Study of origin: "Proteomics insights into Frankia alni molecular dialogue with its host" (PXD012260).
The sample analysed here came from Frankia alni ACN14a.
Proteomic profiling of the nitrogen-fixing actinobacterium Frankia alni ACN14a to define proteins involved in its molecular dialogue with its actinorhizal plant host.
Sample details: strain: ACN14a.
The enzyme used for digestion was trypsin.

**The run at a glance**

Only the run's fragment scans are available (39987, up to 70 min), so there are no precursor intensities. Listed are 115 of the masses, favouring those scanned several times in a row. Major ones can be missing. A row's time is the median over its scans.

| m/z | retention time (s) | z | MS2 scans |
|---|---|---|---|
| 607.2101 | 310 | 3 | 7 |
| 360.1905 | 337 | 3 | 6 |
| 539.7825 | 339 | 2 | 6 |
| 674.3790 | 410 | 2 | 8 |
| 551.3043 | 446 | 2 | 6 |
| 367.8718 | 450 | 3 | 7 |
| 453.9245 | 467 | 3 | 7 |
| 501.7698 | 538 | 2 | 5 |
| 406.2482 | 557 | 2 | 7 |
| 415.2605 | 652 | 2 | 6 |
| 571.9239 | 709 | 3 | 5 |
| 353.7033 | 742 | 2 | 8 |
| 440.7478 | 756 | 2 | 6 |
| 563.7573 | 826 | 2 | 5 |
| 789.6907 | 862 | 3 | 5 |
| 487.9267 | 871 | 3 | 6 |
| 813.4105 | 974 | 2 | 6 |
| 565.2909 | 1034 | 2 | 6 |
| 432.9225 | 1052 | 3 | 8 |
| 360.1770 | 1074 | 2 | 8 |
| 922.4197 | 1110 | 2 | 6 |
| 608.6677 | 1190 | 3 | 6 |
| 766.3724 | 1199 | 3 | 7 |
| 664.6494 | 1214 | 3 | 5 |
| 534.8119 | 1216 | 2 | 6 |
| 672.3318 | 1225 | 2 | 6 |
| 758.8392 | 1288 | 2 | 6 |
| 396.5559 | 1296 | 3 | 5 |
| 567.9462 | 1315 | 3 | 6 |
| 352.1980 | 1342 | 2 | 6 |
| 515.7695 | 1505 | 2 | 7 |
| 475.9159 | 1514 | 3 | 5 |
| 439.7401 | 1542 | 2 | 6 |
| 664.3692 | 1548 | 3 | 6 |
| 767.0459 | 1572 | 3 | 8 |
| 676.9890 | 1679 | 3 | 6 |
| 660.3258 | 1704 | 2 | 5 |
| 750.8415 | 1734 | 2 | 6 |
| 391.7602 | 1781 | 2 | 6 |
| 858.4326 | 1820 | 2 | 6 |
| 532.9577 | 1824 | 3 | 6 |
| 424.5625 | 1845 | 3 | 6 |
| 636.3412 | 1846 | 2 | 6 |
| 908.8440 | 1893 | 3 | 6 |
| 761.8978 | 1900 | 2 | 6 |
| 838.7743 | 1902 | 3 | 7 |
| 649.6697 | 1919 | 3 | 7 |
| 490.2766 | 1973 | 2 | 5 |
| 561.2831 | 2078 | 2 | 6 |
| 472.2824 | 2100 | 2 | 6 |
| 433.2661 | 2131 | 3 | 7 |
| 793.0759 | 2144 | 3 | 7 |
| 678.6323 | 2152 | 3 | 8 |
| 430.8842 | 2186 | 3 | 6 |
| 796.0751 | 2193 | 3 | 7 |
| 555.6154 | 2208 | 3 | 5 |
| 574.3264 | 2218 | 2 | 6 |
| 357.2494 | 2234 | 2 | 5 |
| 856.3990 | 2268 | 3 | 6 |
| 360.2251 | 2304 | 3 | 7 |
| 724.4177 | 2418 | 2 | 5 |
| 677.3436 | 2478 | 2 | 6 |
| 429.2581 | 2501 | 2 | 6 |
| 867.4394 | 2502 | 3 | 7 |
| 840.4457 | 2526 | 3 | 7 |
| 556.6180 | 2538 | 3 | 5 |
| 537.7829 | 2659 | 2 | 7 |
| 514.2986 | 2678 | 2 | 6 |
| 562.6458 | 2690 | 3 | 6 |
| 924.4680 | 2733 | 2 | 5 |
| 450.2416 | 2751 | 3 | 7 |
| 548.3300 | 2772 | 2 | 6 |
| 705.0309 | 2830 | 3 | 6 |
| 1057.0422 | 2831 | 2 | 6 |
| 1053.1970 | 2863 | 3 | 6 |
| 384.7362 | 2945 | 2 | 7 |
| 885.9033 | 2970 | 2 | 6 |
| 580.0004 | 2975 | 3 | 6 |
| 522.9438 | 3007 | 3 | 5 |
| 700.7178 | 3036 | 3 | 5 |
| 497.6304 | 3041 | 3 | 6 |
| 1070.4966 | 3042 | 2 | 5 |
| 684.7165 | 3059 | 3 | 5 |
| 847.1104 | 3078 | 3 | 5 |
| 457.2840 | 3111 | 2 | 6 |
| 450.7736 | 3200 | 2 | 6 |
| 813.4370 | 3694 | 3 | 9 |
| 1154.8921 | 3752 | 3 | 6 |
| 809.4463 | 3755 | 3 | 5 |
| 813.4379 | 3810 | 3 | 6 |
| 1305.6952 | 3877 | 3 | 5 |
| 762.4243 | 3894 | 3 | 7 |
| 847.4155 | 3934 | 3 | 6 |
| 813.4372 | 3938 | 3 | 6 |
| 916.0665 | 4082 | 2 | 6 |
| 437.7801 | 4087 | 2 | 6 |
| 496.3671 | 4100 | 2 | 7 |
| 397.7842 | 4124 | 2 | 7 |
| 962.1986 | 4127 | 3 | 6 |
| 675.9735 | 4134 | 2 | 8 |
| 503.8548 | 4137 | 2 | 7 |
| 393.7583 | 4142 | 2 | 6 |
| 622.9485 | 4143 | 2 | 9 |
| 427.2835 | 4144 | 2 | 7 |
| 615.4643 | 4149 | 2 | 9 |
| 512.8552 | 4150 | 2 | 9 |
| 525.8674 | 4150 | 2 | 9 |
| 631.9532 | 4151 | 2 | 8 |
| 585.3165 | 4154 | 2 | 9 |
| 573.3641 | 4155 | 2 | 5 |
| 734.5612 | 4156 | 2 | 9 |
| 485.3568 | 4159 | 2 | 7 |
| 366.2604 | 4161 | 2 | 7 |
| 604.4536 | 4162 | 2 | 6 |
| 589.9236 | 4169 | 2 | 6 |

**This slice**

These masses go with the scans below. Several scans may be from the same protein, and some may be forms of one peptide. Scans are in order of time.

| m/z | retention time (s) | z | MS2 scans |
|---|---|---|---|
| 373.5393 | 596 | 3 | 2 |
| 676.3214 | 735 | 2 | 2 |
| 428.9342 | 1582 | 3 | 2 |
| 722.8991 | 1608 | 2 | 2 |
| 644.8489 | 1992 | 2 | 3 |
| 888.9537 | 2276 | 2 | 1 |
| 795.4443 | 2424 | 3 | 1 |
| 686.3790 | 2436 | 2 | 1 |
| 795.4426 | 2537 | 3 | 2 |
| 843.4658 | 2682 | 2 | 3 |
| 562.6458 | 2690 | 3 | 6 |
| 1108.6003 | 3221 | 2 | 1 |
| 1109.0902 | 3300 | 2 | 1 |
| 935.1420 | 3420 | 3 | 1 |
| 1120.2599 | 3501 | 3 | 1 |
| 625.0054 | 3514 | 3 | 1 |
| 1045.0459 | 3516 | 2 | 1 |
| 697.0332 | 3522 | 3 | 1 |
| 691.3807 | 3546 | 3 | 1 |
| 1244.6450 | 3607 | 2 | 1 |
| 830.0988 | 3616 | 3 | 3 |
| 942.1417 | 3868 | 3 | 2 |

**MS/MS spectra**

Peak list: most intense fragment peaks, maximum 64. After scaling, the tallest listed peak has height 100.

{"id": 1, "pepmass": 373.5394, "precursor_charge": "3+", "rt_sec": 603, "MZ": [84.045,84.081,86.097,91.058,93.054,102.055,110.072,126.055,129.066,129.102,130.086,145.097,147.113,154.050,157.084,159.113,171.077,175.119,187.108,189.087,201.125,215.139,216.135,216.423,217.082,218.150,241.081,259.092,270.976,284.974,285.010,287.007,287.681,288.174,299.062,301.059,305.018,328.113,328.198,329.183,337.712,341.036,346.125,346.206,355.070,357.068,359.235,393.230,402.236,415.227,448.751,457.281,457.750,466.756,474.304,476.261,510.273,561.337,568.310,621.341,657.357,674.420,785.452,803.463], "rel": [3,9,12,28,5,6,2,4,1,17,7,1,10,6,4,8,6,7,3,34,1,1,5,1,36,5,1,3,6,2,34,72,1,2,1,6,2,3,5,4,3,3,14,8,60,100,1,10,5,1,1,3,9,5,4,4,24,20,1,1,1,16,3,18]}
Ion assignments: 84.045: E-H2O immonium, 84.081: K-NH3 immonium, 86.097: L/I immonium, 102.055: E immonium, 129.102: y(1)-H2O, 130.086: y(1)-NH3, 147.113: y(1), 159.113: a(2), 187.108: b(2), 201.125: y(2)-NH3, 218.150: y(2), 328.113: int. SEE-H2O, 328.198: y(3)-H2O, 329.183: y(3)-NH3, 337.712: y(6)++, 346.125: int. SEE, 346.206: y(3), 393.230: y(7)-H2O++, 402.236: y(7)++, 415.227: int. SKQA, 457.281: y(4)-NH3, 457.750: y(8)-H2O++, 466.756: y(8)++, 474.304: y(4), 510.273: y(9)++, 561.337: y(5), 674.420: y(6), 785.452: y(7)-H2O, 803.463: y(7)
Best candidate: VSEELSKQAK, 99%
Source protein: Chaperonin GroEL 4 (groEL4, Q0RB64) (or a close relative)

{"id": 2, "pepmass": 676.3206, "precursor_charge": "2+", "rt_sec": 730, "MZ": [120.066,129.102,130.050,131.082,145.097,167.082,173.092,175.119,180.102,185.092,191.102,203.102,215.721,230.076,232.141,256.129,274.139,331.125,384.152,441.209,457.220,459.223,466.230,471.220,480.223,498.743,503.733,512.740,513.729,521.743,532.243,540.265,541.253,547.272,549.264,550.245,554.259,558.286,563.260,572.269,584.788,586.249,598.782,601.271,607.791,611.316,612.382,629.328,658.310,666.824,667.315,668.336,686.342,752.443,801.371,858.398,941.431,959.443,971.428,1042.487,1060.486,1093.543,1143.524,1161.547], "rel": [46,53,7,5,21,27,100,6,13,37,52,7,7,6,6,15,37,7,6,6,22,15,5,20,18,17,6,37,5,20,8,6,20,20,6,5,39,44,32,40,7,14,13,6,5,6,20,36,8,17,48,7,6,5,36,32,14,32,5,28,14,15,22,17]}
Ion assignments: 120.066: y(1), 173.092: y(2)-H2O, 185.092: int. TT-H2O, 191.102: y(2), 203.102: int. TT, 230.076: int. ND, 274.139: y(3)-H2O, 331.125: int. TND, 441.209: b(4)-H2O, 459.223: b(4), 471.220: b(10)-H2O++, 480.223: b(10)++, 521.743: b(11)-H2O++, 541.253: b(5)-NH3, 558.286: b(5), 572.269: b(12)-H2O++, 607.791: b(13)-H2O++, 611.316: b(6)-H2O, 629.328: b(6), 667.315: prec-H2O++, 668.336: b(7)-H2O, 686.342: b(7), 801.371: b(8), 858.398: b(9), 941.431: b(10)-H2O, 959.443: b(10), 1042.487: b(11)-H2O, 1060.486: b(11), 1143.524: b(12)-H2O, 1161.547: b(12)
Best candidate: KTNDVAGDGTTTAT, 99%
Source protein: Chaperonin GroEL 4 (groEL4, Q0RB64) (or a close relative)

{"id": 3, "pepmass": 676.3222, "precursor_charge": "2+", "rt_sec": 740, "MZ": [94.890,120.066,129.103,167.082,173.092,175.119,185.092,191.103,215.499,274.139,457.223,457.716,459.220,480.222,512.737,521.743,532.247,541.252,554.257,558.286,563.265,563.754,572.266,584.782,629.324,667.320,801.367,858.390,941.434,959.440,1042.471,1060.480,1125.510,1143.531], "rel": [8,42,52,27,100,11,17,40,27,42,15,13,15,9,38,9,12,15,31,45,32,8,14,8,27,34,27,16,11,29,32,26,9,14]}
Same precursor as scan 2 and at about the same time. The peaks in common include that scan's b(6), b(8), b(9), b(10), b(10)++, b(11), y(1) and y(2).
Ion assignments: 120.066: y(1), 173.092: y(2)-H2O, 191.103: y(2), 274.139: y(3)-H2O, 459.220: b(4), 480.222: b(10)++, 521.743: b(11)-H2O++, 541.252: b(5)-NH3, 558.286: b(5), 572.266: b(12)-H2O++, 629.324: b(6), 667.320: prec-H2O++, 801.367: b(8), 858.390: b(9), 941.434: b(10)-H2O, 959.440: b(10), 1042.471: b(11)-H2O, 1060.480: b(11), 1143.531: b(12)-H2O
Best candidate: KTNDVAGDGTTTAT, 99%
Source protein: Chaperonin GroEL 4 (groEL4, Q0RB64) (or a close relative)

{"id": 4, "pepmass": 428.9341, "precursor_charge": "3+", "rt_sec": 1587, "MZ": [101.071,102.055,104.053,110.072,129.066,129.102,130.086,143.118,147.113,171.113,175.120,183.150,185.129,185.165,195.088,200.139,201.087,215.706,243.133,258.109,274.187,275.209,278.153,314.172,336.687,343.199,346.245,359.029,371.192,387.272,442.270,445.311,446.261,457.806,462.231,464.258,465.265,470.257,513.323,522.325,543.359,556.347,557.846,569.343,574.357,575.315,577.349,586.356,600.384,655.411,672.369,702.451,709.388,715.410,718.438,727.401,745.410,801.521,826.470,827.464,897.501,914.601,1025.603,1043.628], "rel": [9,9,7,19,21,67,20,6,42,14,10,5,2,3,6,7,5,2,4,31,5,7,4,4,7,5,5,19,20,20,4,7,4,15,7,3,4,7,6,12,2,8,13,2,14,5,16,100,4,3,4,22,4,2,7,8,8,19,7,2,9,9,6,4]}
Ion assignments: 101.071: int. GA-CO, 102.055: E immonium, 129.066: int. GA, 129.102: y(1)-H2O, 130.086: y(1)-NH3, 143.118: a(2), 147.113: y(1), 171.113: b(2), 200.139: int. AK, 201.087: int. AE, 243.133: int. EL, 258.109: int. GAE, 275.209: y(2), 314.172: int. AEL, 343.199: a(4), 346.245: y(3), 371.192: b(4), 445.311: y(4), 457.806: y(8)++, 513.323: y(9)-H2O++, 522.325: y(9)++, 556.347: y(5)-H2O, 557.846: y(10)++, 574.357: y(5), 577.349: y(11)-H2O++, 586.356: y(11)++, 702.451: y(6), 801.521: y(7), 914.601: y(8)
Best candidate: IGAELVKEVAKK, 99%
Source protein: Chaperonin GroEL 4 (groEL4, Q0RB64) (or a close relative)

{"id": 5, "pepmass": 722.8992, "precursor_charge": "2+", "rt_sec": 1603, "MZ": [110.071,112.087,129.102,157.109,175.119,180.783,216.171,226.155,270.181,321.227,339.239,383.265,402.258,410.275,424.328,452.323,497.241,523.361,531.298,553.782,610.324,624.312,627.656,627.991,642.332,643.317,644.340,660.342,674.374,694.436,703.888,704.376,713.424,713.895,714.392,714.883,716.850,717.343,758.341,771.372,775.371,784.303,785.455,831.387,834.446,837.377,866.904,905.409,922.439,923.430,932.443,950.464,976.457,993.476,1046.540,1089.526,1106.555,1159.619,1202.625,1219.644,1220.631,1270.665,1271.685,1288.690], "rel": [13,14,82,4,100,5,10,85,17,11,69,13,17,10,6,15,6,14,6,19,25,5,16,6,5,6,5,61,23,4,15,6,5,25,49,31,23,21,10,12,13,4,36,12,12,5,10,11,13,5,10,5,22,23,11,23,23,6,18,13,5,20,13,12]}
Ion assignments: 112.087: R-NH3 immonium, 157.109: y(1)-H2O, 175.119: y(1), 226.155: b(2), 321.227: b(3)-H2O, 339.239: b(3), 402.258: y(3), 424.328: a(4), 452.323: b(4), 497.241: y(8)++, 523.361: b(5), 531.298: y(4), 553.782: y(9)++, 610.324: y(10)++, 642.332: y(5)-H2O, 643.317: y(5)-NH3, 660.342: y(5), 674.374: y(11)++, 713.895: prec-H2O++, 714.392: prec-NH3++, 758.341: y(6)-NH3, 775.371: y(6), 785.455: b(7), 905.409: y(7)-NH3, 922.439: y(7), 993.476: y(8), 1089.526: y(9)-NH3, 1106.555: y(9), 1202.625: y(10)-NH3, 1219.644: y(10)
Best candidate: PKIIAFDEEARR, 99%
Source protein: Chaperonin GroEL 4 (groEL4, Q0RB64)

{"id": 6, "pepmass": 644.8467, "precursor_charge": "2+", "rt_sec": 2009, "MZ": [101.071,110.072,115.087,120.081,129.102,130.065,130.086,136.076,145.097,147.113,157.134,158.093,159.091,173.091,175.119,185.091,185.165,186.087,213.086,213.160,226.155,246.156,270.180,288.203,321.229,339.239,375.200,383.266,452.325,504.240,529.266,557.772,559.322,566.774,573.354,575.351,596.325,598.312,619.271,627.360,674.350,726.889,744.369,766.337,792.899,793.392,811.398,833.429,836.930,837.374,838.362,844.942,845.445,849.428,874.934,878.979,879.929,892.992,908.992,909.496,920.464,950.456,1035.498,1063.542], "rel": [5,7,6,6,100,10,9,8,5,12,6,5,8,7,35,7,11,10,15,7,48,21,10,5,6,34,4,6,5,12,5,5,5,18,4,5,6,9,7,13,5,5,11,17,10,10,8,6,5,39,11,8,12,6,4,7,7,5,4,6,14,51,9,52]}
Against scan 5, this peptide measures about 156.10 Da lighter. Recurring here: that scan's b(2), b(3), b(4) and y(1). Moved by the same mass: that scan's y(3) to 246.156 (y(2) here), y(4) to 375.200 (y(3) here), y(5) to 504.240 (y(4) here), y(6) to 619.271 (y(5) here), y(7) to 766.337 (y(6) here).
Ion assignments: 120.081: F immonium, 158.093: y(1)-NH3, 175.119: y(1), 226.155: b(2), 246.156: y(2), 321.229: b(3)-H2O, 339.239: b(3), 375.200: y(3), 452.325: b(4), 504.240: y(4), 596.325: y(10)++, 619.271: y(5), 766.337: y(6), 837.374: y(7), 950.456: y(8), 1063.542: y(9)
Best candidate: PKIIAFDEEAR, 99%
Source protein: Chaperonin GroEL 4 (groEL4, Q0RB64)

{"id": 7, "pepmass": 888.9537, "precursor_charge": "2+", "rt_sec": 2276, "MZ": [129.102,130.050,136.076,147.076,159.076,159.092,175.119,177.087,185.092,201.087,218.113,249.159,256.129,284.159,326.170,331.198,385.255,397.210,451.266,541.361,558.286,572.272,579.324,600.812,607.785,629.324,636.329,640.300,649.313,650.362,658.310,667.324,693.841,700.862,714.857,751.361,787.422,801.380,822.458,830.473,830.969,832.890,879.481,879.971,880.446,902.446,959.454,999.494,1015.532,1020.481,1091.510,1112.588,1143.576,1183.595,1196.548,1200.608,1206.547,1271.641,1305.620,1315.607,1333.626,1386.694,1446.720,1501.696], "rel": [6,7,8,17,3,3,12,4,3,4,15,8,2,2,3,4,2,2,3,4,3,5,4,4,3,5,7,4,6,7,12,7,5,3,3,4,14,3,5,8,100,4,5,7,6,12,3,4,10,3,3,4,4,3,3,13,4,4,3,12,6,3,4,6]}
Compared with scan 3, this peptide measures about 425.26 Da heavier. The peaks in common include that scan's b(5), b(6), b(8) and b(10).
Ion assignments: 130.050: y(1)-NH3, 147.076: y(1), 201.087: y(2)-NH3, 218.113: y(2), 331.198: y(3), 558.286: b(5), 572.272: b(12)-H2O++, 607.785: b(13)-H2O++, 629.324: b(6), 658.310: b(14)-H2O++, 667.324: b(14)++, 714.857: b(15)-H2O++, 801.380: b(8), 880.446: prec-NH3++, 959.454: b(10), 1315.607: b(14)-H2O, 1333.626: b(14), 1446.720: b(15)
Best candidate: KTNDVAGDGTTTATILAQ, 90%
Source protein: Chaperonin GroEL 4 (groEL4, Q0RB64) (or a close relative)

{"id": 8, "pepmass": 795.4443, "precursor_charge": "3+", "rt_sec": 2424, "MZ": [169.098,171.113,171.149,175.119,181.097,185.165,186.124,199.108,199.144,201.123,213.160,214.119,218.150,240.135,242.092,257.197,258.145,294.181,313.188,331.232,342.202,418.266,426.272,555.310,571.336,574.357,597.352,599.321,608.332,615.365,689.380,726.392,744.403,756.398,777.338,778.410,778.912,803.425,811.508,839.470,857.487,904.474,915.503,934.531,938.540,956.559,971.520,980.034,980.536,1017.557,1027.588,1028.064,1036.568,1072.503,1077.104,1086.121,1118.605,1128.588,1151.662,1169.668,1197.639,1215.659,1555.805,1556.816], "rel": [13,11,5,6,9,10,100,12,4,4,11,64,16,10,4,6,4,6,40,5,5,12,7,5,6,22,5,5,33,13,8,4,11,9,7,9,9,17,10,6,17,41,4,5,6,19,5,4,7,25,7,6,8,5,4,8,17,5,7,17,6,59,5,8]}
Ion assignments: 171.113: int. PT-CO, 171.149: int. VV-CO, 181.097: int. PT-H2O, 185.165: int. VL-CO, 186.124: a(2), 199.108: int. PT, 199.144: int. VV, 201.123: y(2)-NH3, 213.160: int. VL, 214.119: b(2), 218.150: y(2), 240.135: int. EK-H2O, 257.197: int. KK, 258.145: int. EK, 313.188: b(3), 331.232: y(3), 342.202: int. VLE, 418.266: y(4), 426.272: b(4), 555.310: b(5), 574.357: y(6), 599.321: y(12)-H2O++, 608.332: y(12)++, 689.380: y(7), 778.410: y(15)-H2O++, 778.912: y(15)-H2O++ isotope, 803.425: y(8), 811.508: b(7), 839.470: b(15)-H2O++, 904.474: y(9), 915.503: y(17)++, 971.520: y(18)-NH3++, 980.034: y(18)++, 980.536: y(18)++ isotope, 1017.557: y(10), 1028.064: y(19)-NH3++, 1036.568: y(19)++, 1077.104: y(20)-H2O++, 1118.605: y(11), 1151.662: b(10)-H2O, 1169.668: b(10), 1197.639: y(12)-H2O, 1215.659: y(12), 1555.805: y(15)-H2O, 1556.816: y(15)-H2O isotope
Best candidate: NVVLEKKW[+15.9949]GVPTITNDGVSIAK, 70%
Source protein: Chaperonin GroEL 4 (groEL4, Q0RB64) (or a close relative), if the peptide is right

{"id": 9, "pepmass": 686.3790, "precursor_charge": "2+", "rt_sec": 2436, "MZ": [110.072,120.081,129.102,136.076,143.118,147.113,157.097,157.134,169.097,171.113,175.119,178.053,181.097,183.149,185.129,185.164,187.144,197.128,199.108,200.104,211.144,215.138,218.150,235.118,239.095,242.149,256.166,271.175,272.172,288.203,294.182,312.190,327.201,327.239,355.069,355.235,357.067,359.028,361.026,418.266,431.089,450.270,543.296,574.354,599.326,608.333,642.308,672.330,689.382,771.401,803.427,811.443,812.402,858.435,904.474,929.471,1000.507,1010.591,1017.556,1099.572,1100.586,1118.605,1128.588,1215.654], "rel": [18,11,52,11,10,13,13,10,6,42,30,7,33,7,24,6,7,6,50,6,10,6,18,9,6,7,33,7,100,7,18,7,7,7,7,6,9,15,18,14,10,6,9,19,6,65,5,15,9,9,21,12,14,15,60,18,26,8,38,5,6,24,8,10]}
Ion assignments: 129.102: a(2), 147.113: y(1), 157.097: b(2), 218.150: y(2), 294.182: int. PTI-H2O, 312.190: int. PTI, 418.266: y(4), 450.270: b(5)-H2O, 574.354: y(6), 599.326: y(12)-H2O++, 608.333: y(12)++, 642.308: int. PTITND, 689.382: y(7), 803.427: y(8), 904.474: y(9), 1017.556: y(10), 1100.586: y(11)-H2O, 1118.605: y(11), 1215.654: y(12)
Best candidate: GVPTITNDGVSIAK, 99%
Source protein: Chaperonin GroEL 4 (groEL4, Q0RB64) (or a close relative)

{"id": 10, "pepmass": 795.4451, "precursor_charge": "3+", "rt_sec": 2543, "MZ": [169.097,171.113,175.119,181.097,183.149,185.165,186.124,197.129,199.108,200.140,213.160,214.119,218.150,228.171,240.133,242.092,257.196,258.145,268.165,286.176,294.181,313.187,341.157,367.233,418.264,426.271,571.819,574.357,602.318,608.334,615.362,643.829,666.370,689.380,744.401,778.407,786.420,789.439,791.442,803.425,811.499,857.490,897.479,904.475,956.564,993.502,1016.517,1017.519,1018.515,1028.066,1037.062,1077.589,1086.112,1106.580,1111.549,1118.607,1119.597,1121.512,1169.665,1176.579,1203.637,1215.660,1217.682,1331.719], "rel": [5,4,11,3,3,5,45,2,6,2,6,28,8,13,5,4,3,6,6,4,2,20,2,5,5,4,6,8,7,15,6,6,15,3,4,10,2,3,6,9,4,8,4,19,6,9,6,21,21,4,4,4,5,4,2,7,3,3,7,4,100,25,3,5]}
Relative to scan 9, the neutral mass is about 1012.57 Da heavier. The peaks in common include that scan's y(4), y(6), y(7), y(8), y(9), y(11), y(12) and y(12)++. Shifted by that mass: scan 9's b(2) to 1169.665 (b(10) here).
Ion assignments: 171.113: int. PT-CO, 181.097: int. PT-H2O, 185.165: int. VL-CO, 186.124: a(2), 197.129: int. VP, 199.108: int. PT, 200.140: y(2)-H2O, 213.160: int. VL, 214.119: b(2), 218.150: y(2), 240.133: int. EK-H2O, 257.196: int. KK, 258.145: int. EK, 313.187: b(3), 418.264: y(4), 426.271: b(4), 574.357: y(6), 608.334: y(12)++, 689.380: y(7), 778.407: y(15)-H2O++, 789.439: prec-H2O+++, 791.442: b(14)++, 803.425: y(8), 811.499: b(7), 897.479: b(16)-NH3++, 904.475: y(9), 1028.066: y(19)-NH3++, 1077.589: y(20)-NH3++, 1086.112: y(20)++, 1118.607: y(11), 1119.597: b(21)++, 1169.665: b(10), 1215.660: y(12)
Best candidate: NVVLEKKW[+15.9949]GVPTITNDGVSIAK, 70%
Source protein: Chaperonin GroEL 4 (groEL4, Q0RB64) (or a close relative), if the peptide is right

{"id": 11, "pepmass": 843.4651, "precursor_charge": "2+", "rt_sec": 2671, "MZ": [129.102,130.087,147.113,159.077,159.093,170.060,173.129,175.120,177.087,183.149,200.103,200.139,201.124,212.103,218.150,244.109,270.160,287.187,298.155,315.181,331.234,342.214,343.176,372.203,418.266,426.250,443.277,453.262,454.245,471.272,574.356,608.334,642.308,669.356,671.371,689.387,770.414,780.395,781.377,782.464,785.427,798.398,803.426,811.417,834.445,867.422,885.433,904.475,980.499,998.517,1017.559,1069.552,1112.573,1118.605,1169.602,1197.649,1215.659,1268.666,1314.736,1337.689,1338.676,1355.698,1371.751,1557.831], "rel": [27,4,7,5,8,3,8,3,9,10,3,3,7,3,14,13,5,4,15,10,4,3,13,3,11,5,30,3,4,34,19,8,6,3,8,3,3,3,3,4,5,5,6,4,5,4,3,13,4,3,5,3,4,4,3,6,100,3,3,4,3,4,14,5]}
Compared with scan 9, this peptide measures about 314.17 Da heavier. Recurring here: scan 9's y(6), y(7), y(8), y(9), y(10), y(11), y(12) and y(12)++. Moved by the same mass: scan 9's b(2) to 471.272 (b(4) here).
Ion assignments: 129.102: y(1)-H2O, 130.087: y(1)-NH3, 147.113: y(1), 159.093: W immonium, 200.139: y(2)-H2O, 201.124: y(2)-NH3, 218.150: y(2), 244.109: int. WG, 287.187: a(2), 298.155: b(2)-NH3, 315.181: b(2), 331.234: y(3), 343.176: int. WGV, 372.203: b(3), 418.266: y(4), 443.277: a(4), 453.262: b(4)-H2O, 454.245: b(4)-NH3, 471.272: b(4), 574.356: y(6), 608.334: y(12)++, 642.308: int. PTITND, 671.371: y(7)-H2O, 689.387: y(7), 770.414: b(15)++, 782.464: b(7), 803.426: y(8), 904.475: y(9), 1017.559: y(10), 1112.573: b(10), 1118.605: y(11), 1169.602: b(11), 1197.649: y(12)-H2O, 1215.659: y(12), 1268.666: b(12), 1314.736: y(13), 1337.689: b(13)-H2O, 1338.676: b(13)-NH3, 1355.698: b(13), 1371.751: y(14), 1557.831: y(15)
Best candidate: KWGVPTITNDGVSIAK, 99%
Source protein: Chaperonin GroEL 4 (groEL4, Q0RB64) (or a close relative)

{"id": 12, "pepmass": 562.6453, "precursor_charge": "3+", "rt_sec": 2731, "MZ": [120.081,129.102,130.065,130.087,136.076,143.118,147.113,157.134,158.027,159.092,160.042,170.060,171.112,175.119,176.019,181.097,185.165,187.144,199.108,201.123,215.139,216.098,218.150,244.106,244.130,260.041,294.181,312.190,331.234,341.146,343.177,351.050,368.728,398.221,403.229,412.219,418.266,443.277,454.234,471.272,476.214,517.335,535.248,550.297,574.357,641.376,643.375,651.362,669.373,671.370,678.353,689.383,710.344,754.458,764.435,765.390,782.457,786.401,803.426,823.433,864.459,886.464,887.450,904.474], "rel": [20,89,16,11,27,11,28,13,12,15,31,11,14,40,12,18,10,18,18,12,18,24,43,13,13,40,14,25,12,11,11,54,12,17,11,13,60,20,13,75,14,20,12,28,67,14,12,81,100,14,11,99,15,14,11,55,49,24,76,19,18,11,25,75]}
Same neutral mass as scan 11, at another charge. Recurring here: scan 11's y(1), y(2), y(3), y(4), y(6), y(7), y(8) and y(9).
Ion assignments: 129.102: y(1)-H2O, 130.087: y(1)-NH3, 147.113: y(1), 159.092: W immonium, 171.112: int. PT-CO, 181.097: int. PT-H2O, 187.144: int. TI-CO, 199.108: int. PT, 201.123: y(2)-NH3, 215.139: int. TI, 216.098: int. TN, 218.150: y(2), 244.106: int. WG, 244.130: int. GVS, 294.181: int. PTI-H2O, 312.190: int. PTI, 331.234: y(3), 343.177: int. WGV, 418.266: y(4), 443.277: a(4), 471.272: b(4), 517.335: y(5), 574.357: y(6), 641.376: a(6), 651.362: b(6)-H2O, 669.373: b(6), 671.370: y(7)-H2O, 678.353: b(13)++, 689.383: y(7), 754.458: a(7), 782.457: b(7), 786.401: y(8)-NH3, 803.426: y(8), 886.464: y(9)-H2O, 887.450: y(9)-NH3, 904.474: y(9)
Best candidate: KWGVPTITNDGVSIAK, 99%
Source protein: Chaperonin GroEL 4 (groEL4, Q0RB64) (or a close relative)

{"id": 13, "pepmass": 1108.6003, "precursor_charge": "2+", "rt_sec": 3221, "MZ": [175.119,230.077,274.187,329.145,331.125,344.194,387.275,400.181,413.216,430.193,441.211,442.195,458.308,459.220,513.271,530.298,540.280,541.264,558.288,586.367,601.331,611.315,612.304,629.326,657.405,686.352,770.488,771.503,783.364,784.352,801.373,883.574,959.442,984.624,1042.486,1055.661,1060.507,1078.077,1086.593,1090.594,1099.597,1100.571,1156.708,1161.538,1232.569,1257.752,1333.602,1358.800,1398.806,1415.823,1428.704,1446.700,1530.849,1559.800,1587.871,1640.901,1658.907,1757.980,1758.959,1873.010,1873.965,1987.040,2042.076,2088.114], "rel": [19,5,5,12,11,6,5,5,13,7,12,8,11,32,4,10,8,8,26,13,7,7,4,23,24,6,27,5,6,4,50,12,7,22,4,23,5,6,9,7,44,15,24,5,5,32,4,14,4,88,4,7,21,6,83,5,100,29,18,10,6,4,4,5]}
Relative to scan 7, this peptide measures about 439.29 Da heavier. Recurring here: scan 7's b(5), b(6), b(8), b(10) and b(15). Shifted by that mass: that scan's y(1) to 586.367 (y(5) here), y(2) to 657.405 (y(6) here), y(3) to 770.488 (y(7) here).
Ion assignments: 175.119: y(1), 230.077: int. ND, 274.187: y(2), 329.145: int. NDV, 331.125: int. TND, 344.194: b(3), 387.275: y(3), 400.181: int. NDVA, 430.193: int. TNDV, 441.211: b(4)-H2O, 442.195: b(4)-NH3, 458.308: y(4), 459.220: b(4), 540.280: b(5)-H2O, 541.264: b(5)-NH3, 558.288: b(5), 586.367: y(5), 601.331: a(6), 611.315: b(6)-H2O, 612.304: b(6)-NH3, 629.326: b(6), 657.405: y(6), 686.352: b(7), 770.488: y(7), 783.364: b(8)-H2O, 784.352: b(8)-NH3, 801.373: b(8), 883.574: y(8), 959.442: b(10), 984.624: y(9), 1042.486: b(11)-H2O, 1055.661: y(10), 1099.597: prec-H2O++, 1156.708: y(11), 1161.538: b(12), 1232.569: b(13), 1257.752: y(12), 1358.800: y(13), 1398.806: y(14)-NH3, 1415.823: y(14), 1428.704: b(15)-H2O, 1446.700: b(15), 1530.849: y(15), 1559.800: b(16), 1587.871: y(16), 1640.901: y(17)-H2O, 1658.907: y(17), 1757.980: y(18), 1873.010: y(19), 1987.040: y(20), 2042.076: b(21)
Best candidate: KTNDVAGDGTTTATILAQALVR, 99%
Source protein: Chaperonin GroEL 4 (groEL4, Q0RB64) (or a close relative)

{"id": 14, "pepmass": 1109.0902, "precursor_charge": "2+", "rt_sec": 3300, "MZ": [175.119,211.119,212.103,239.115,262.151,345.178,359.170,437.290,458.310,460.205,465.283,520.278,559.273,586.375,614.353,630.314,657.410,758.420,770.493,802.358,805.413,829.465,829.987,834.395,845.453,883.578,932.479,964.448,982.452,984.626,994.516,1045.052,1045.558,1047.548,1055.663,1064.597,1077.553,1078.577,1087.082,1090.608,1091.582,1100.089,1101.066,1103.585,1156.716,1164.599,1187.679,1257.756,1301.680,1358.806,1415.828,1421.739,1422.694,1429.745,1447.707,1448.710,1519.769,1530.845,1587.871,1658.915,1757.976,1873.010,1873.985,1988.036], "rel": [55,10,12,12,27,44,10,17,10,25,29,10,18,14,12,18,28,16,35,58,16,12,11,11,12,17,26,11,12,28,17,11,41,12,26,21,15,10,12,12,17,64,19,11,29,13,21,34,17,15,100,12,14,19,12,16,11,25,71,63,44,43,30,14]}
Relative to scan 13, this peptide measures about 0.98 Da heavier. Recurring here: that scan's y(12), y(13), y(14), y(15), y(16), y(17), y(18) and y(19). Shifted by that mass: that scan's b(3) to 345.178, b(4) to 460.205, b(5) to 559.273, b(6) to 630.314, b(8) to 802.358.
Ion assignments: 175.119: y(1), 345.178: b(3), 458.310: y(4), 460.205: b(4), 559.273: b(5), 586.375: y(5), 630.314: b(6), 657.410: y(6), 770.493: y(7), 802.358: b(8), 883.578: y(8), 984.626: y(9), 994.516: y(20)++, 1045.052: y(21)++, 1055.663: y(10), 1100.089: prec-H2O++, 1156.716: y(11), 1257.756: y(12), 1358.806: y(13), 1415.828: y(14), 1447.707: b(15), 1448.710: b(15) isotope, 1530.845: y(15), 1587.871: y(16), 1658.915: y(17), 1757.976: y(18), 1873.010: y(19), 1988.036: y(20)
Best candidate: KTN[+0.9840]DVAGDGTTTATILAQALVR, 95%
Source protein: Chaperonin GroEL 4 (groEL4, Q0RB64) (or a close relative)

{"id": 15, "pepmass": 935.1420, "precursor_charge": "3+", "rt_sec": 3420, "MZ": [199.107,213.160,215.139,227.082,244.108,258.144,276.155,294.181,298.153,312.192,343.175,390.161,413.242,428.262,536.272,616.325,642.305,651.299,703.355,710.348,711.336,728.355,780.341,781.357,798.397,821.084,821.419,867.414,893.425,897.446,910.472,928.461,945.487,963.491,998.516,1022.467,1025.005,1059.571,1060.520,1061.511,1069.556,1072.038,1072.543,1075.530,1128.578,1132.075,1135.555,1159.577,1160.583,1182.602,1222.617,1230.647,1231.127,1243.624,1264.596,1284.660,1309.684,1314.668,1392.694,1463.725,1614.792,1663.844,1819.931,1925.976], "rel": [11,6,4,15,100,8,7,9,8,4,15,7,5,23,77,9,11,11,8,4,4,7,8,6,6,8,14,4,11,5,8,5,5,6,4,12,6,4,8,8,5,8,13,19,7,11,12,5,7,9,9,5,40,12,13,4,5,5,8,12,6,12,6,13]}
Ion assignments: 199.107: int. PT, 215.139: int. TI, 244.108: b(2), 258.144: y(2)-H2O, 276.155: y(2), 294.181: int. PTI-H2O, 312.192: int. PTI, 343.175: b(3), 413.242: int. PTIT, 536.272: y(4), 642.305: int. PTITND, 651.299: y(5), 780.341: y(6), 821.084: y(22)+++, 821.419: y(22)+++ isotope, 893.425: y(7), 910.472: y(16)++, 1022.467: y(8), 1025.005: y(18)++, 1075.530: y(19)++, 1132.075: y(20)++, 1135.555: y(9), 1182.602: y(21)++, 1222.617: y(22)-NH3++, 1231.127: y(22)++, 1264.596: y(10), 1392.694: y(11), 1463.725: y(12), 1663.844: y(14), 1819.931: y(16)
Best candidate: WGVPTITNDGVSIAKEIELEDPYEK, 99%
Source protein: Chaperonin GroEL 4 (groEL4, Q0RB64) (or a close relative)

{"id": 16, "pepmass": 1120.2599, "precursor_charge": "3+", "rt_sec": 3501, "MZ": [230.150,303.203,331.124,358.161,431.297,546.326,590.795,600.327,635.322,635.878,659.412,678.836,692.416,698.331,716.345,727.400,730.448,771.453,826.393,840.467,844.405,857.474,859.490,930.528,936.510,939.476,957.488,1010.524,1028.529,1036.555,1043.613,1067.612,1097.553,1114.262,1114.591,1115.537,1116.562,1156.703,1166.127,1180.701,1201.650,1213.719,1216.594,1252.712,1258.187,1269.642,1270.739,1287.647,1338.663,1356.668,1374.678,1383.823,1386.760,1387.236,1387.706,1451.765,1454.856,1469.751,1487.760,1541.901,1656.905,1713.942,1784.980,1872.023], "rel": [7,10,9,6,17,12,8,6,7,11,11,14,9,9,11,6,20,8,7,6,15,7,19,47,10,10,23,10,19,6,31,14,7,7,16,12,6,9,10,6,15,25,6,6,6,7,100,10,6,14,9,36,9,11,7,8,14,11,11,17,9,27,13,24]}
Ion assignments: 230.150: int. TK, 303.203: y(3), 331.124: int. SAGD, 358.161: b(3), 431.297: y(4), 546.326: y(5), 635.322: b(12)-H2O++, 635.878: y(13)++, 659.412: y(6), 678.836: b(13)-H2O++, 692.416: y(14)++, 698.331: b(6)-H2O, 716.345: b(6), 730.448: y(7), 771.453: y(16)++, 826.393: b(7)-H2O, 844.405: b(7), 857.474: y(18)++, 859.490: y(8), 930.528: y(9), 936.510: y(20)++, 939.476: b(8)-H2O, 957.488: b(8), 1010.524: b(9)-H2O, 1028.529: b(9), 1043.613: y(10), 1097.553: b(10)-H2O, 1114.262: prec-H2O+++, 1114.591: prec-NH3+++, 1156.703: y(11), 1166.127: y(25)++, 1201.650: y(26)++, 1213.719: y(12), 1258.187: y(27)++, 1269.642: b(12)-H2O, 1270.739: y(13), 1287.647: b(12), 1356.668: b(13)-H2O, 1374.678: b(13), 1383.823: y(14), 1454.856: y(15), 1469.751: b(14)-H2O, 1487.760: b(14), 1541.901: y(16), 1713.942: y(18), 1784.980: y(19), 1872.023: y(20)
Best candidate: EVETKEQIASTASISAGDSAIGGLIAEALDKVGK, 99%
Source protein: Chaperonin GroEL 4 (groEL4, Q0RB64) (or a close relative)

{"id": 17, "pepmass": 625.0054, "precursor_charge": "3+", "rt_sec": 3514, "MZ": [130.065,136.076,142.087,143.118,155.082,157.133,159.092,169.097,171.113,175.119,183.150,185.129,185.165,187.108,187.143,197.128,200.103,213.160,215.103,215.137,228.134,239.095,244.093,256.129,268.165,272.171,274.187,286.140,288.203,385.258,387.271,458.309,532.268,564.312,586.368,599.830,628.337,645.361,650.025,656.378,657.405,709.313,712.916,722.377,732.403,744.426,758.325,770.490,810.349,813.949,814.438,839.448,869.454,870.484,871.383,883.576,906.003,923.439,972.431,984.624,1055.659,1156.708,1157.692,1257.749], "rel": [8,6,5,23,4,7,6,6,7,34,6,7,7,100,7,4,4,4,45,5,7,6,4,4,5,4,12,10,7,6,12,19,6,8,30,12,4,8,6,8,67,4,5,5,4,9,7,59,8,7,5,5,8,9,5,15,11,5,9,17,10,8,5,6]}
Relative to scan 13, the neutral mass is about 343.19 Da lighter. The peaks in common include scan 13's y(5), y(6), y(7), y(8), y(9), y(10), y(11) and y(12). Moved by the same mass: scan 13's b(5) to 215.103 (b(2) here), b(6) to 286.140 (b(3) here).
Ion assignments: 143.118: int. VA-CO, 157.133: int. LA-CO, 171.113: int. VA, 175.119: y(1), 185.129: int. LA, 185.165: int. LV-CO, 187.108: a(2), 187.143: int. TI-CO, 197.128: int. TI-H2O, 200.103: int. AQ, 213.160: int. LV, 215.103: b(2), 215.137: int. TI, 228.134: int. VAG, 244.093: int. AGD, 274.187: y(2), 286.140: b(3), 387.271: y(3), 458.309: y(4), 586.368: y(5), 657.405: y(6), 770.490: y(7), 870.484: y(18)-H2O++, 871.383: b(10)-H2O, 883.576: y(8), 972.431: b(11)-H2O, 984.624: y(9), 1055.659: y(10), 1156.708: y(11), 1257.749: y(12)
Best candidate: DVAGDGTTTATILAQALVR, 99%
Source protein: Chaperonin GroEL 4 (groEL4, Q0RB64) (or a close relative)

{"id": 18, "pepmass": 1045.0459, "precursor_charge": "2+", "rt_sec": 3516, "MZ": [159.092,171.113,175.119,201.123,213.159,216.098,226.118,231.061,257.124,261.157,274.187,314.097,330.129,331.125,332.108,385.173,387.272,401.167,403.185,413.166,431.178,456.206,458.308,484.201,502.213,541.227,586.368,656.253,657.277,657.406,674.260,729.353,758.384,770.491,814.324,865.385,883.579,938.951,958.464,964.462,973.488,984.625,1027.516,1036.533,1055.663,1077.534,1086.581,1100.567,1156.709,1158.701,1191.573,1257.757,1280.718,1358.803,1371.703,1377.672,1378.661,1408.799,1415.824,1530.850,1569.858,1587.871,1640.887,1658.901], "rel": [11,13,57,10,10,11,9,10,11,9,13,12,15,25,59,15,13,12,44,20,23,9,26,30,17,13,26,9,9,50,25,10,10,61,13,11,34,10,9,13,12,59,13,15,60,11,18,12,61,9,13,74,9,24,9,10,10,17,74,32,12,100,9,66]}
Compared with scan 14, the neutral mass is about 128.09 Da lighter. The peaks in common include that scan's y(10), y(11), y(12), y(13), y(14), y(15), y(16) and y(17). Moved by the same mass: scan 14's b(4) to 332.108 (b(3) here), b(5) to 431.178 (b(4) here), b(6) to 502.213 (b(5) here), b(8) to 674.260 (b(7) here).
Ion assignments: 171.113: int. VA, 175.119: y(1), 213.159: int. LV, 231.061: int. N[+0.9840]D, 274.187: y(2), 314.097: b(3)-H2O, 330.129: int. N[+0.9840]DV, 331.125: int. GDGT, 332.108: b(3), 387.272: y(3), 401.167: int. N[+0.9840]DVA, 403.185: a(4), 413.166: b(4)-H2O, 431.178: b(4), 458.308: y(4), 484.201: b(5)-H2O, 502.213: b(5), 541.227: b(6)-H2O, 586.368: y(5), 656.253: b(7)-H2O, 657.406: y(6), 674.260: b(7), 770.491: y(7), 814.324: b(9)-H2O, 883.579: y(8), 984.625: y(9), 1036.533: prec-NH3++, 1055.663: y(10), 1156.709: y(11), 1257.757: y(12), 1358.803: y(13), 1415.824: y(14), 1530.850: y(15), 1569.858: y(16)-H2O, 1587.871: y(16), 1640.887: y(17)-H2O, 1658.901: y(17)
Best candidate: TN[+0.9840]DVAGDGTTTATILAQALVR, 90%
Source protein: Chaperonin GroEL 4 (groEL4, Q0RB64) (or a close relative)

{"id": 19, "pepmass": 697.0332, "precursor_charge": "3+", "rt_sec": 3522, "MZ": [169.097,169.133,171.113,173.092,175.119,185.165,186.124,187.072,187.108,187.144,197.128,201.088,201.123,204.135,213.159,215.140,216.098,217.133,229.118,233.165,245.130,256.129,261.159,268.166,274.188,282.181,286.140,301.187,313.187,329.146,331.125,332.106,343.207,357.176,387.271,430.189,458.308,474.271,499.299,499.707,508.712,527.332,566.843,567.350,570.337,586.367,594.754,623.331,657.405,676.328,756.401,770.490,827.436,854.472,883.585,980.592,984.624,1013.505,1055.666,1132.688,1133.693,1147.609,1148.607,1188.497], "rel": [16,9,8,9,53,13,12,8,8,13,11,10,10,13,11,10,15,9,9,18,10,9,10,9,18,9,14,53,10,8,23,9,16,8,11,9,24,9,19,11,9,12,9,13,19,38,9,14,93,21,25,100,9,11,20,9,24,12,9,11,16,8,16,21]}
Ion assignments: 171.113: int. VA, 173.092: int. TA, 175.119: y(1), 185.165: int. LV-CO, 187.144: int. TI-CO, 197.128: int. TI-H2O, 213.159: int. LV, 215.140: int. TI, 216.098: b(2), 274.188: y(2), 286.140: int. DVA, 313.187: int. LAQ, 329.146: int. NDV, 331.125: b(3), 387.271: y(3), 430.189: b(4), 458.308: y(4), 570.337: y(11)-NH3++, 586.367: y(5), 657.405: y(6), 770.490: y(7), 883.585: y(8), 984.624: y(9), 1055.666: y(10), 1188.497: b(13)-NH3
Best candidate: TNDVAGDGTTTATILAQALVR with an M+1 precursor, 55%
Source protein: Chaperonin GroEL 4 (groEL4, Q0RB64) (or a close relative), if the peptide is right

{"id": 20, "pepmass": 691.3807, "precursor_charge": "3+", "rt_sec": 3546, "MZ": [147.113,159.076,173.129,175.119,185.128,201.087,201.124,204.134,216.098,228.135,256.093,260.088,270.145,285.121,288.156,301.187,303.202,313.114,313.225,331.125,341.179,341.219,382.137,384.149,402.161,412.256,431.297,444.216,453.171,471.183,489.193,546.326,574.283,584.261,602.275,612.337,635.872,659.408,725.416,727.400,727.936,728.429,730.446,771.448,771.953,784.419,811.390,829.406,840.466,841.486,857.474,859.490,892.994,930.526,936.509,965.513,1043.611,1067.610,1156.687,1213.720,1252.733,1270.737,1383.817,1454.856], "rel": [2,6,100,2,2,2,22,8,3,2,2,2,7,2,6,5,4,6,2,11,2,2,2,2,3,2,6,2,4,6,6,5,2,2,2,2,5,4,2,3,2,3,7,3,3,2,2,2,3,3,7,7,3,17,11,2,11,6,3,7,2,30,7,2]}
Against scan 16, this peptide measures about 1286.64 Da lighter. Shared peaks include that scan's y(12), y(13), y(13)++, y(14), y(15), y(16)++, y(18)++ and y(20)++. Shifted by that mass: scan 16's b(14) to 201.124 (b(2) here).
Ion assignments: 147.113: y(1), 159.076: int. SA, 173.129: a(2), 185.128: int. AI, 201.087: int. AE, 201.124: b(2), 204.134: y(2), 216.098: int. SAG, 228.135: int. IGG, 260.088: int. GDS, 270.145: b(3)-H2O, 288.156: b(3), 303.202: y(3), 331.125: int. SAGD, 341.179: b(4)-H2O, 341.219: int. IGGL, 431.297: y(4), 546.326: y(5), 635.872: y(13)++, 659.408: y(6), 727.936: y(15)++, 730.446: y(7), 771.448: y(16)++, 771.953: y(16)++ isotope, 841.486: y(8)-H2O, 857.474: y(18)++, 859.490: y(8), 892.994: y(19)++, 930.526: y(9), 936.509: y(20)++, 1043.611: y(10), 1156.687: y(11), 1213.720: y(12), 1252.733: y(13)-H2O, 1270.737: y(13), 1383.817: y(14), 1454.856: y(15)
Best candidate: SISAGDSAIGGLIAEALDKVGK, 99%
Source protein: Chaperonin GroEL 4 (groEL4, Q0RB64) (or a close relative)

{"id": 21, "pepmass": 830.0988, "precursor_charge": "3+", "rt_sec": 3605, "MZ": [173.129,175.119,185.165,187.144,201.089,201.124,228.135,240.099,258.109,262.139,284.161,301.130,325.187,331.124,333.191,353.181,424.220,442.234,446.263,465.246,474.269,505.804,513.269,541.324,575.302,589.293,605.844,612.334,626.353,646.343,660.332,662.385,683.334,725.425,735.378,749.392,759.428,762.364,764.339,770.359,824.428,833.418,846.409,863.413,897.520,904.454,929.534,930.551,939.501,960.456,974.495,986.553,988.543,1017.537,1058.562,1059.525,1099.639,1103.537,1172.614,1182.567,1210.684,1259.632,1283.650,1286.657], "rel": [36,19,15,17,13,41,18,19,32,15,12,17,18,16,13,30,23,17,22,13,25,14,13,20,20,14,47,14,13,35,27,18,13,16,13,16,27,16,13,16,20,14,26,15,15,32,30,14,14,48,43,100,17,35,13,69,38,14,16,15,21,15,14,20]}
Ion assignments: 228.135: int. IGG, 240.099: b(2)-H2O, 258.109: b(2), 262.139: y(2), 331.124: int. SAGD, 353.181: b(3)-H2O, 424.220: b(4)-H2O, 442.234: b(4), 446.263: y(4), 575.302: y(5), 646.343: y(6), 683.334: b(7)-H2O, 759.428: y(7), 824.428: prec-NH3+++, 929.534: y(9), 986.553: y(10), 1059.525: b(11), 1099.639: y(11)
Best candidate: EQIASTASISAGDSAIGGLIAEALDK, 90%
Source protein: Chaperonin GroEL 4 (groEL4, Q0RB64) (or a close relative)

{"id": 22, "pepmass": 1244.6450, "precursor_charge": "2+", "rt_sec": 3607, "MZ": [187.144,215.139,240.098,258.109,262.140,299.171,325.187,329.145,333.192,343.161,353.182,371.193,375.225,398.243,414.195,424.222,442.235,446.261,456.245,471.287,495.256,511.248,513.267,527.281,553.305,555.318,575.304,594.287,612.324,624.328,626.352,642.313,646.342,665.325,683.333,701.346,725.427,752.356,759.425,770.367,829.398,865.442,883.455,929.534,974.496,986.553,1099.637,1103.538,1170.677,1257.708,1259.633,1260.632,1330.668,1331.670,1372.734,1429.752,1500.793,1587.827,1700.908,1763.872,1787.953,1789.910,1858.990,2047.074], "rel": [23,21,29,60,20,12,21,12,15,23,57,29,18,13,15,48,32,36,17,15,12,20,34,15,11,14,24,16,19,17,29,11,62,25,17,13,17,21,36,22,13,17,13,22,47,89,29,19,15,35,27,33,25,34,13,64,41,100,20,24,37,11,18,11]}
The same neutral mass as scan 21, in a different charge state and at about the same time. Shared peaks include scan 21's y(2), y(4), y(5), y(6), y(7), y(9), y(10) and y(11).
Ion assignments: 240.098: b(2)-H2O, 258.109: b(2), 262.140: y(2), 299.171: int. AIGG, 353.182: b(3)-H2O, 371.193: b(3), 375.225: y(3), 424.222: b(4)-H2O, 442.235: b(4), 446.261: y(4), 511.248: b(5)-H2O, 575.304: y(5), 646.342: y(6), 683.333: b(7)-H2O, 701.346: b(7), 759.425: y(7), 770.367: b(8)-H2O, 883.455: b(9)-H2O, 929.534: y(9), 986.553: y(10), 1099.637: y(11), 1170.677: y(12), 1257.708: y(13), 1372.734: y(14), 1429.752: y(15), 1500.793: y(16), 1587.827: y(17), 1700.908: y(18), 1787.953: y(19), 1858.990: y(20), 2047.074: y(22)
Best candidate: EQIASTASISAGDSAIGGLIAEALDK, 99%
Source protein: Chaperonin GroEL 4 (groEL4, Q0RB64) (or a close relative)

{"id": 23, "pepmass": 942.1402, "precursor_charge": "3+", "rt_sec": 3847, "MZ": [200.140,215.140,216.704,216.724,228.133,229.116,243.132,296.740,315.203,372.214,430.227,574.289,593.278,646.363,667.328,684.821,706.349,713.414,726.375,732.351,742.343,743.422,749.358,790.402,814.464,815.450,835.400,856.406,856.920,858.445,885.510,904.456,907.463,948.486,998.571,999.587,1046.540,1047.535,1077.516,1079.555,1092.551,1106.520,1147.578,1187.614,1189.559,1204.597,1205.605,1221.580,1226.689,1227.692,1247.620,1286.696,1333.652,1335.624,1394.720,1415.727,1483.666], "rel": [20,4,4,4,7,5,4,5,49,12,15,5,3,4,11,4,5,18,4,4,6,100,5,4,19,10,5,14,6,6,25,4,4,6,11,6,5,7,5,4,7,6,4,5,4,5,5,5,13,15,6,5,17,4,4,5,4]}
Ion assignments: 593.278: y(5), 706.349: y(6), 835.400: y(7), 948.486: y(8), 998.571: b(10), 1077.516: y(9), 1205.605: y(22)++, 1247.620: y(11), 1394.720: y(12)
Best candidate: VGKEGVVTVEESNTFGLELELTEGMR with an M+1 precursor, 80% / VGKEGVVTVEESN[+0.9840]TFGLELELTEGMR, 10%
Deamidation and a 13C precursor both add about 1 Da.
Source protein: Chaperonin GroEL 4 (groEL4, Q0RB64) (or a close relative)

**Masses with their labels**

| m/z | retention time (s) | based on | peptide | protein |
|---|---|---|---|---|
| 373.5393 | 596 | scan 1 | VSEELSKQAK | groEL4 (or a close relative) |
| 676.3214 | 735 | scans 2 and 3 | KTNDVAGDGTTTAT | groEL4 (or a close relative) |
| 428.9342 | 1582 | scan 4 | IGAELVKEVAKK | groEL4 (or a close relative) |
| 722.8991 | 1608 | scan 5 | PKIIAFDEEARR | groEL4 |
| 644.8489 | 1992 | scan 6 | PKIIAFDEEAR | groEL4 |
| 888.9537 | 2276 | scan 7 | KTNDVAGDGTTTATILAQ | groEL4 (or a close relative) |
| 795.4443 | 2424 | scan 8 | NVVLEKKW[+15.9949]GVPTITNDGVSIAK (uncertain) | groEL4 (or a close relative), if the peptide is right |
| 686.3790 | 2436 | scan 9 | GVPTITNDGVSIAK | groEL4 (or a close relative) |
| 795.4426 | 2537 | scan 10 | NVVLEKKW[+15.9949]GVPTITNDGVSIAK (uncertain) | groEL4 (or a close relative), if the peptide is right |
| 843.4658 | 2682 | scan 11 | KWGVPTITNDGVSIAK | groEL4 (or a close relative) |
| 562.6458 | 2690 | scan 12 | KWGVPTITNDGVSIAK | groEL4 (or a close relative) |
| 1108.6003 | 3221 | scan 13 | KTNDVAGDGTTTATILAQALVR | groEL4 (or a close relative) |
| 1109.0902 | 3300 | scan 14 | KTN[+0.9840]DVAGDGTTTATILAQALVR | groEL4 (or a close relative) |
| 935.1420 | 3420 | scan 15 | WGVPTITNDGVSIAKEIELEDPYEK | groEL4 (or a close relative) |
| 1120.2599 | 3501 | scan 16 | EVETKEQIASTASISAGDSAIGGLIAEALDKVGK | groEL4 (or a close relative) |
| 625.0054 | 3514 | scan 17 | DVAGDGTTTATILAQALVR | groEL4 (or a close relative) |
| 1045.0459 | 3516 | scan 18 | TN[+0.9840]DVAGDGTTTATILAQALVR | groEL4 (or a close relative) |
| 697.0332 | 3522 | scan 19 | TNDVAGDGTTTATILAQALVR with an M+1 precursor (uncertain) | groEL4 (or a close relative), if the peptide is right |
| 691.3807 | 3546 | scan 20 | SISAGDSAIGGLIAEALDKVGK | groEL4 (or a close relative) |
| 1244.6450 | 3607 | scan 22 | EQIASTASISAGDSAIGGLIAEALDK | groEL4 (or a close relative) |
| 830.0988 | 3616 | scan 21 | EQIASTASISAGDSAIGGLIAEALDK | groEL4 (or a close relative) |
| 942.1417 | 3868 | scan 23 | VGKEGVVTVEESNTFGLELELTEGMR with an M+1 precursor (uncertain) | groEL4 (or a close relative) |

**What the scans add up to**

- Scans 1, 2, 3, 4, 5, 6, 7, 9, 11, 12, 13, 14, 15, 16, 17, 18, 20, 21, 22 and 23: 16 peptides of Chaperonin GroEL 4 (groEL4, Q0RB64). These scans cover residues 2-13, 42-100 and 126-192 of its 540 residues. 14 of the peptides could also come from a close relative. Scans 8, 10 and 19 may belong here too.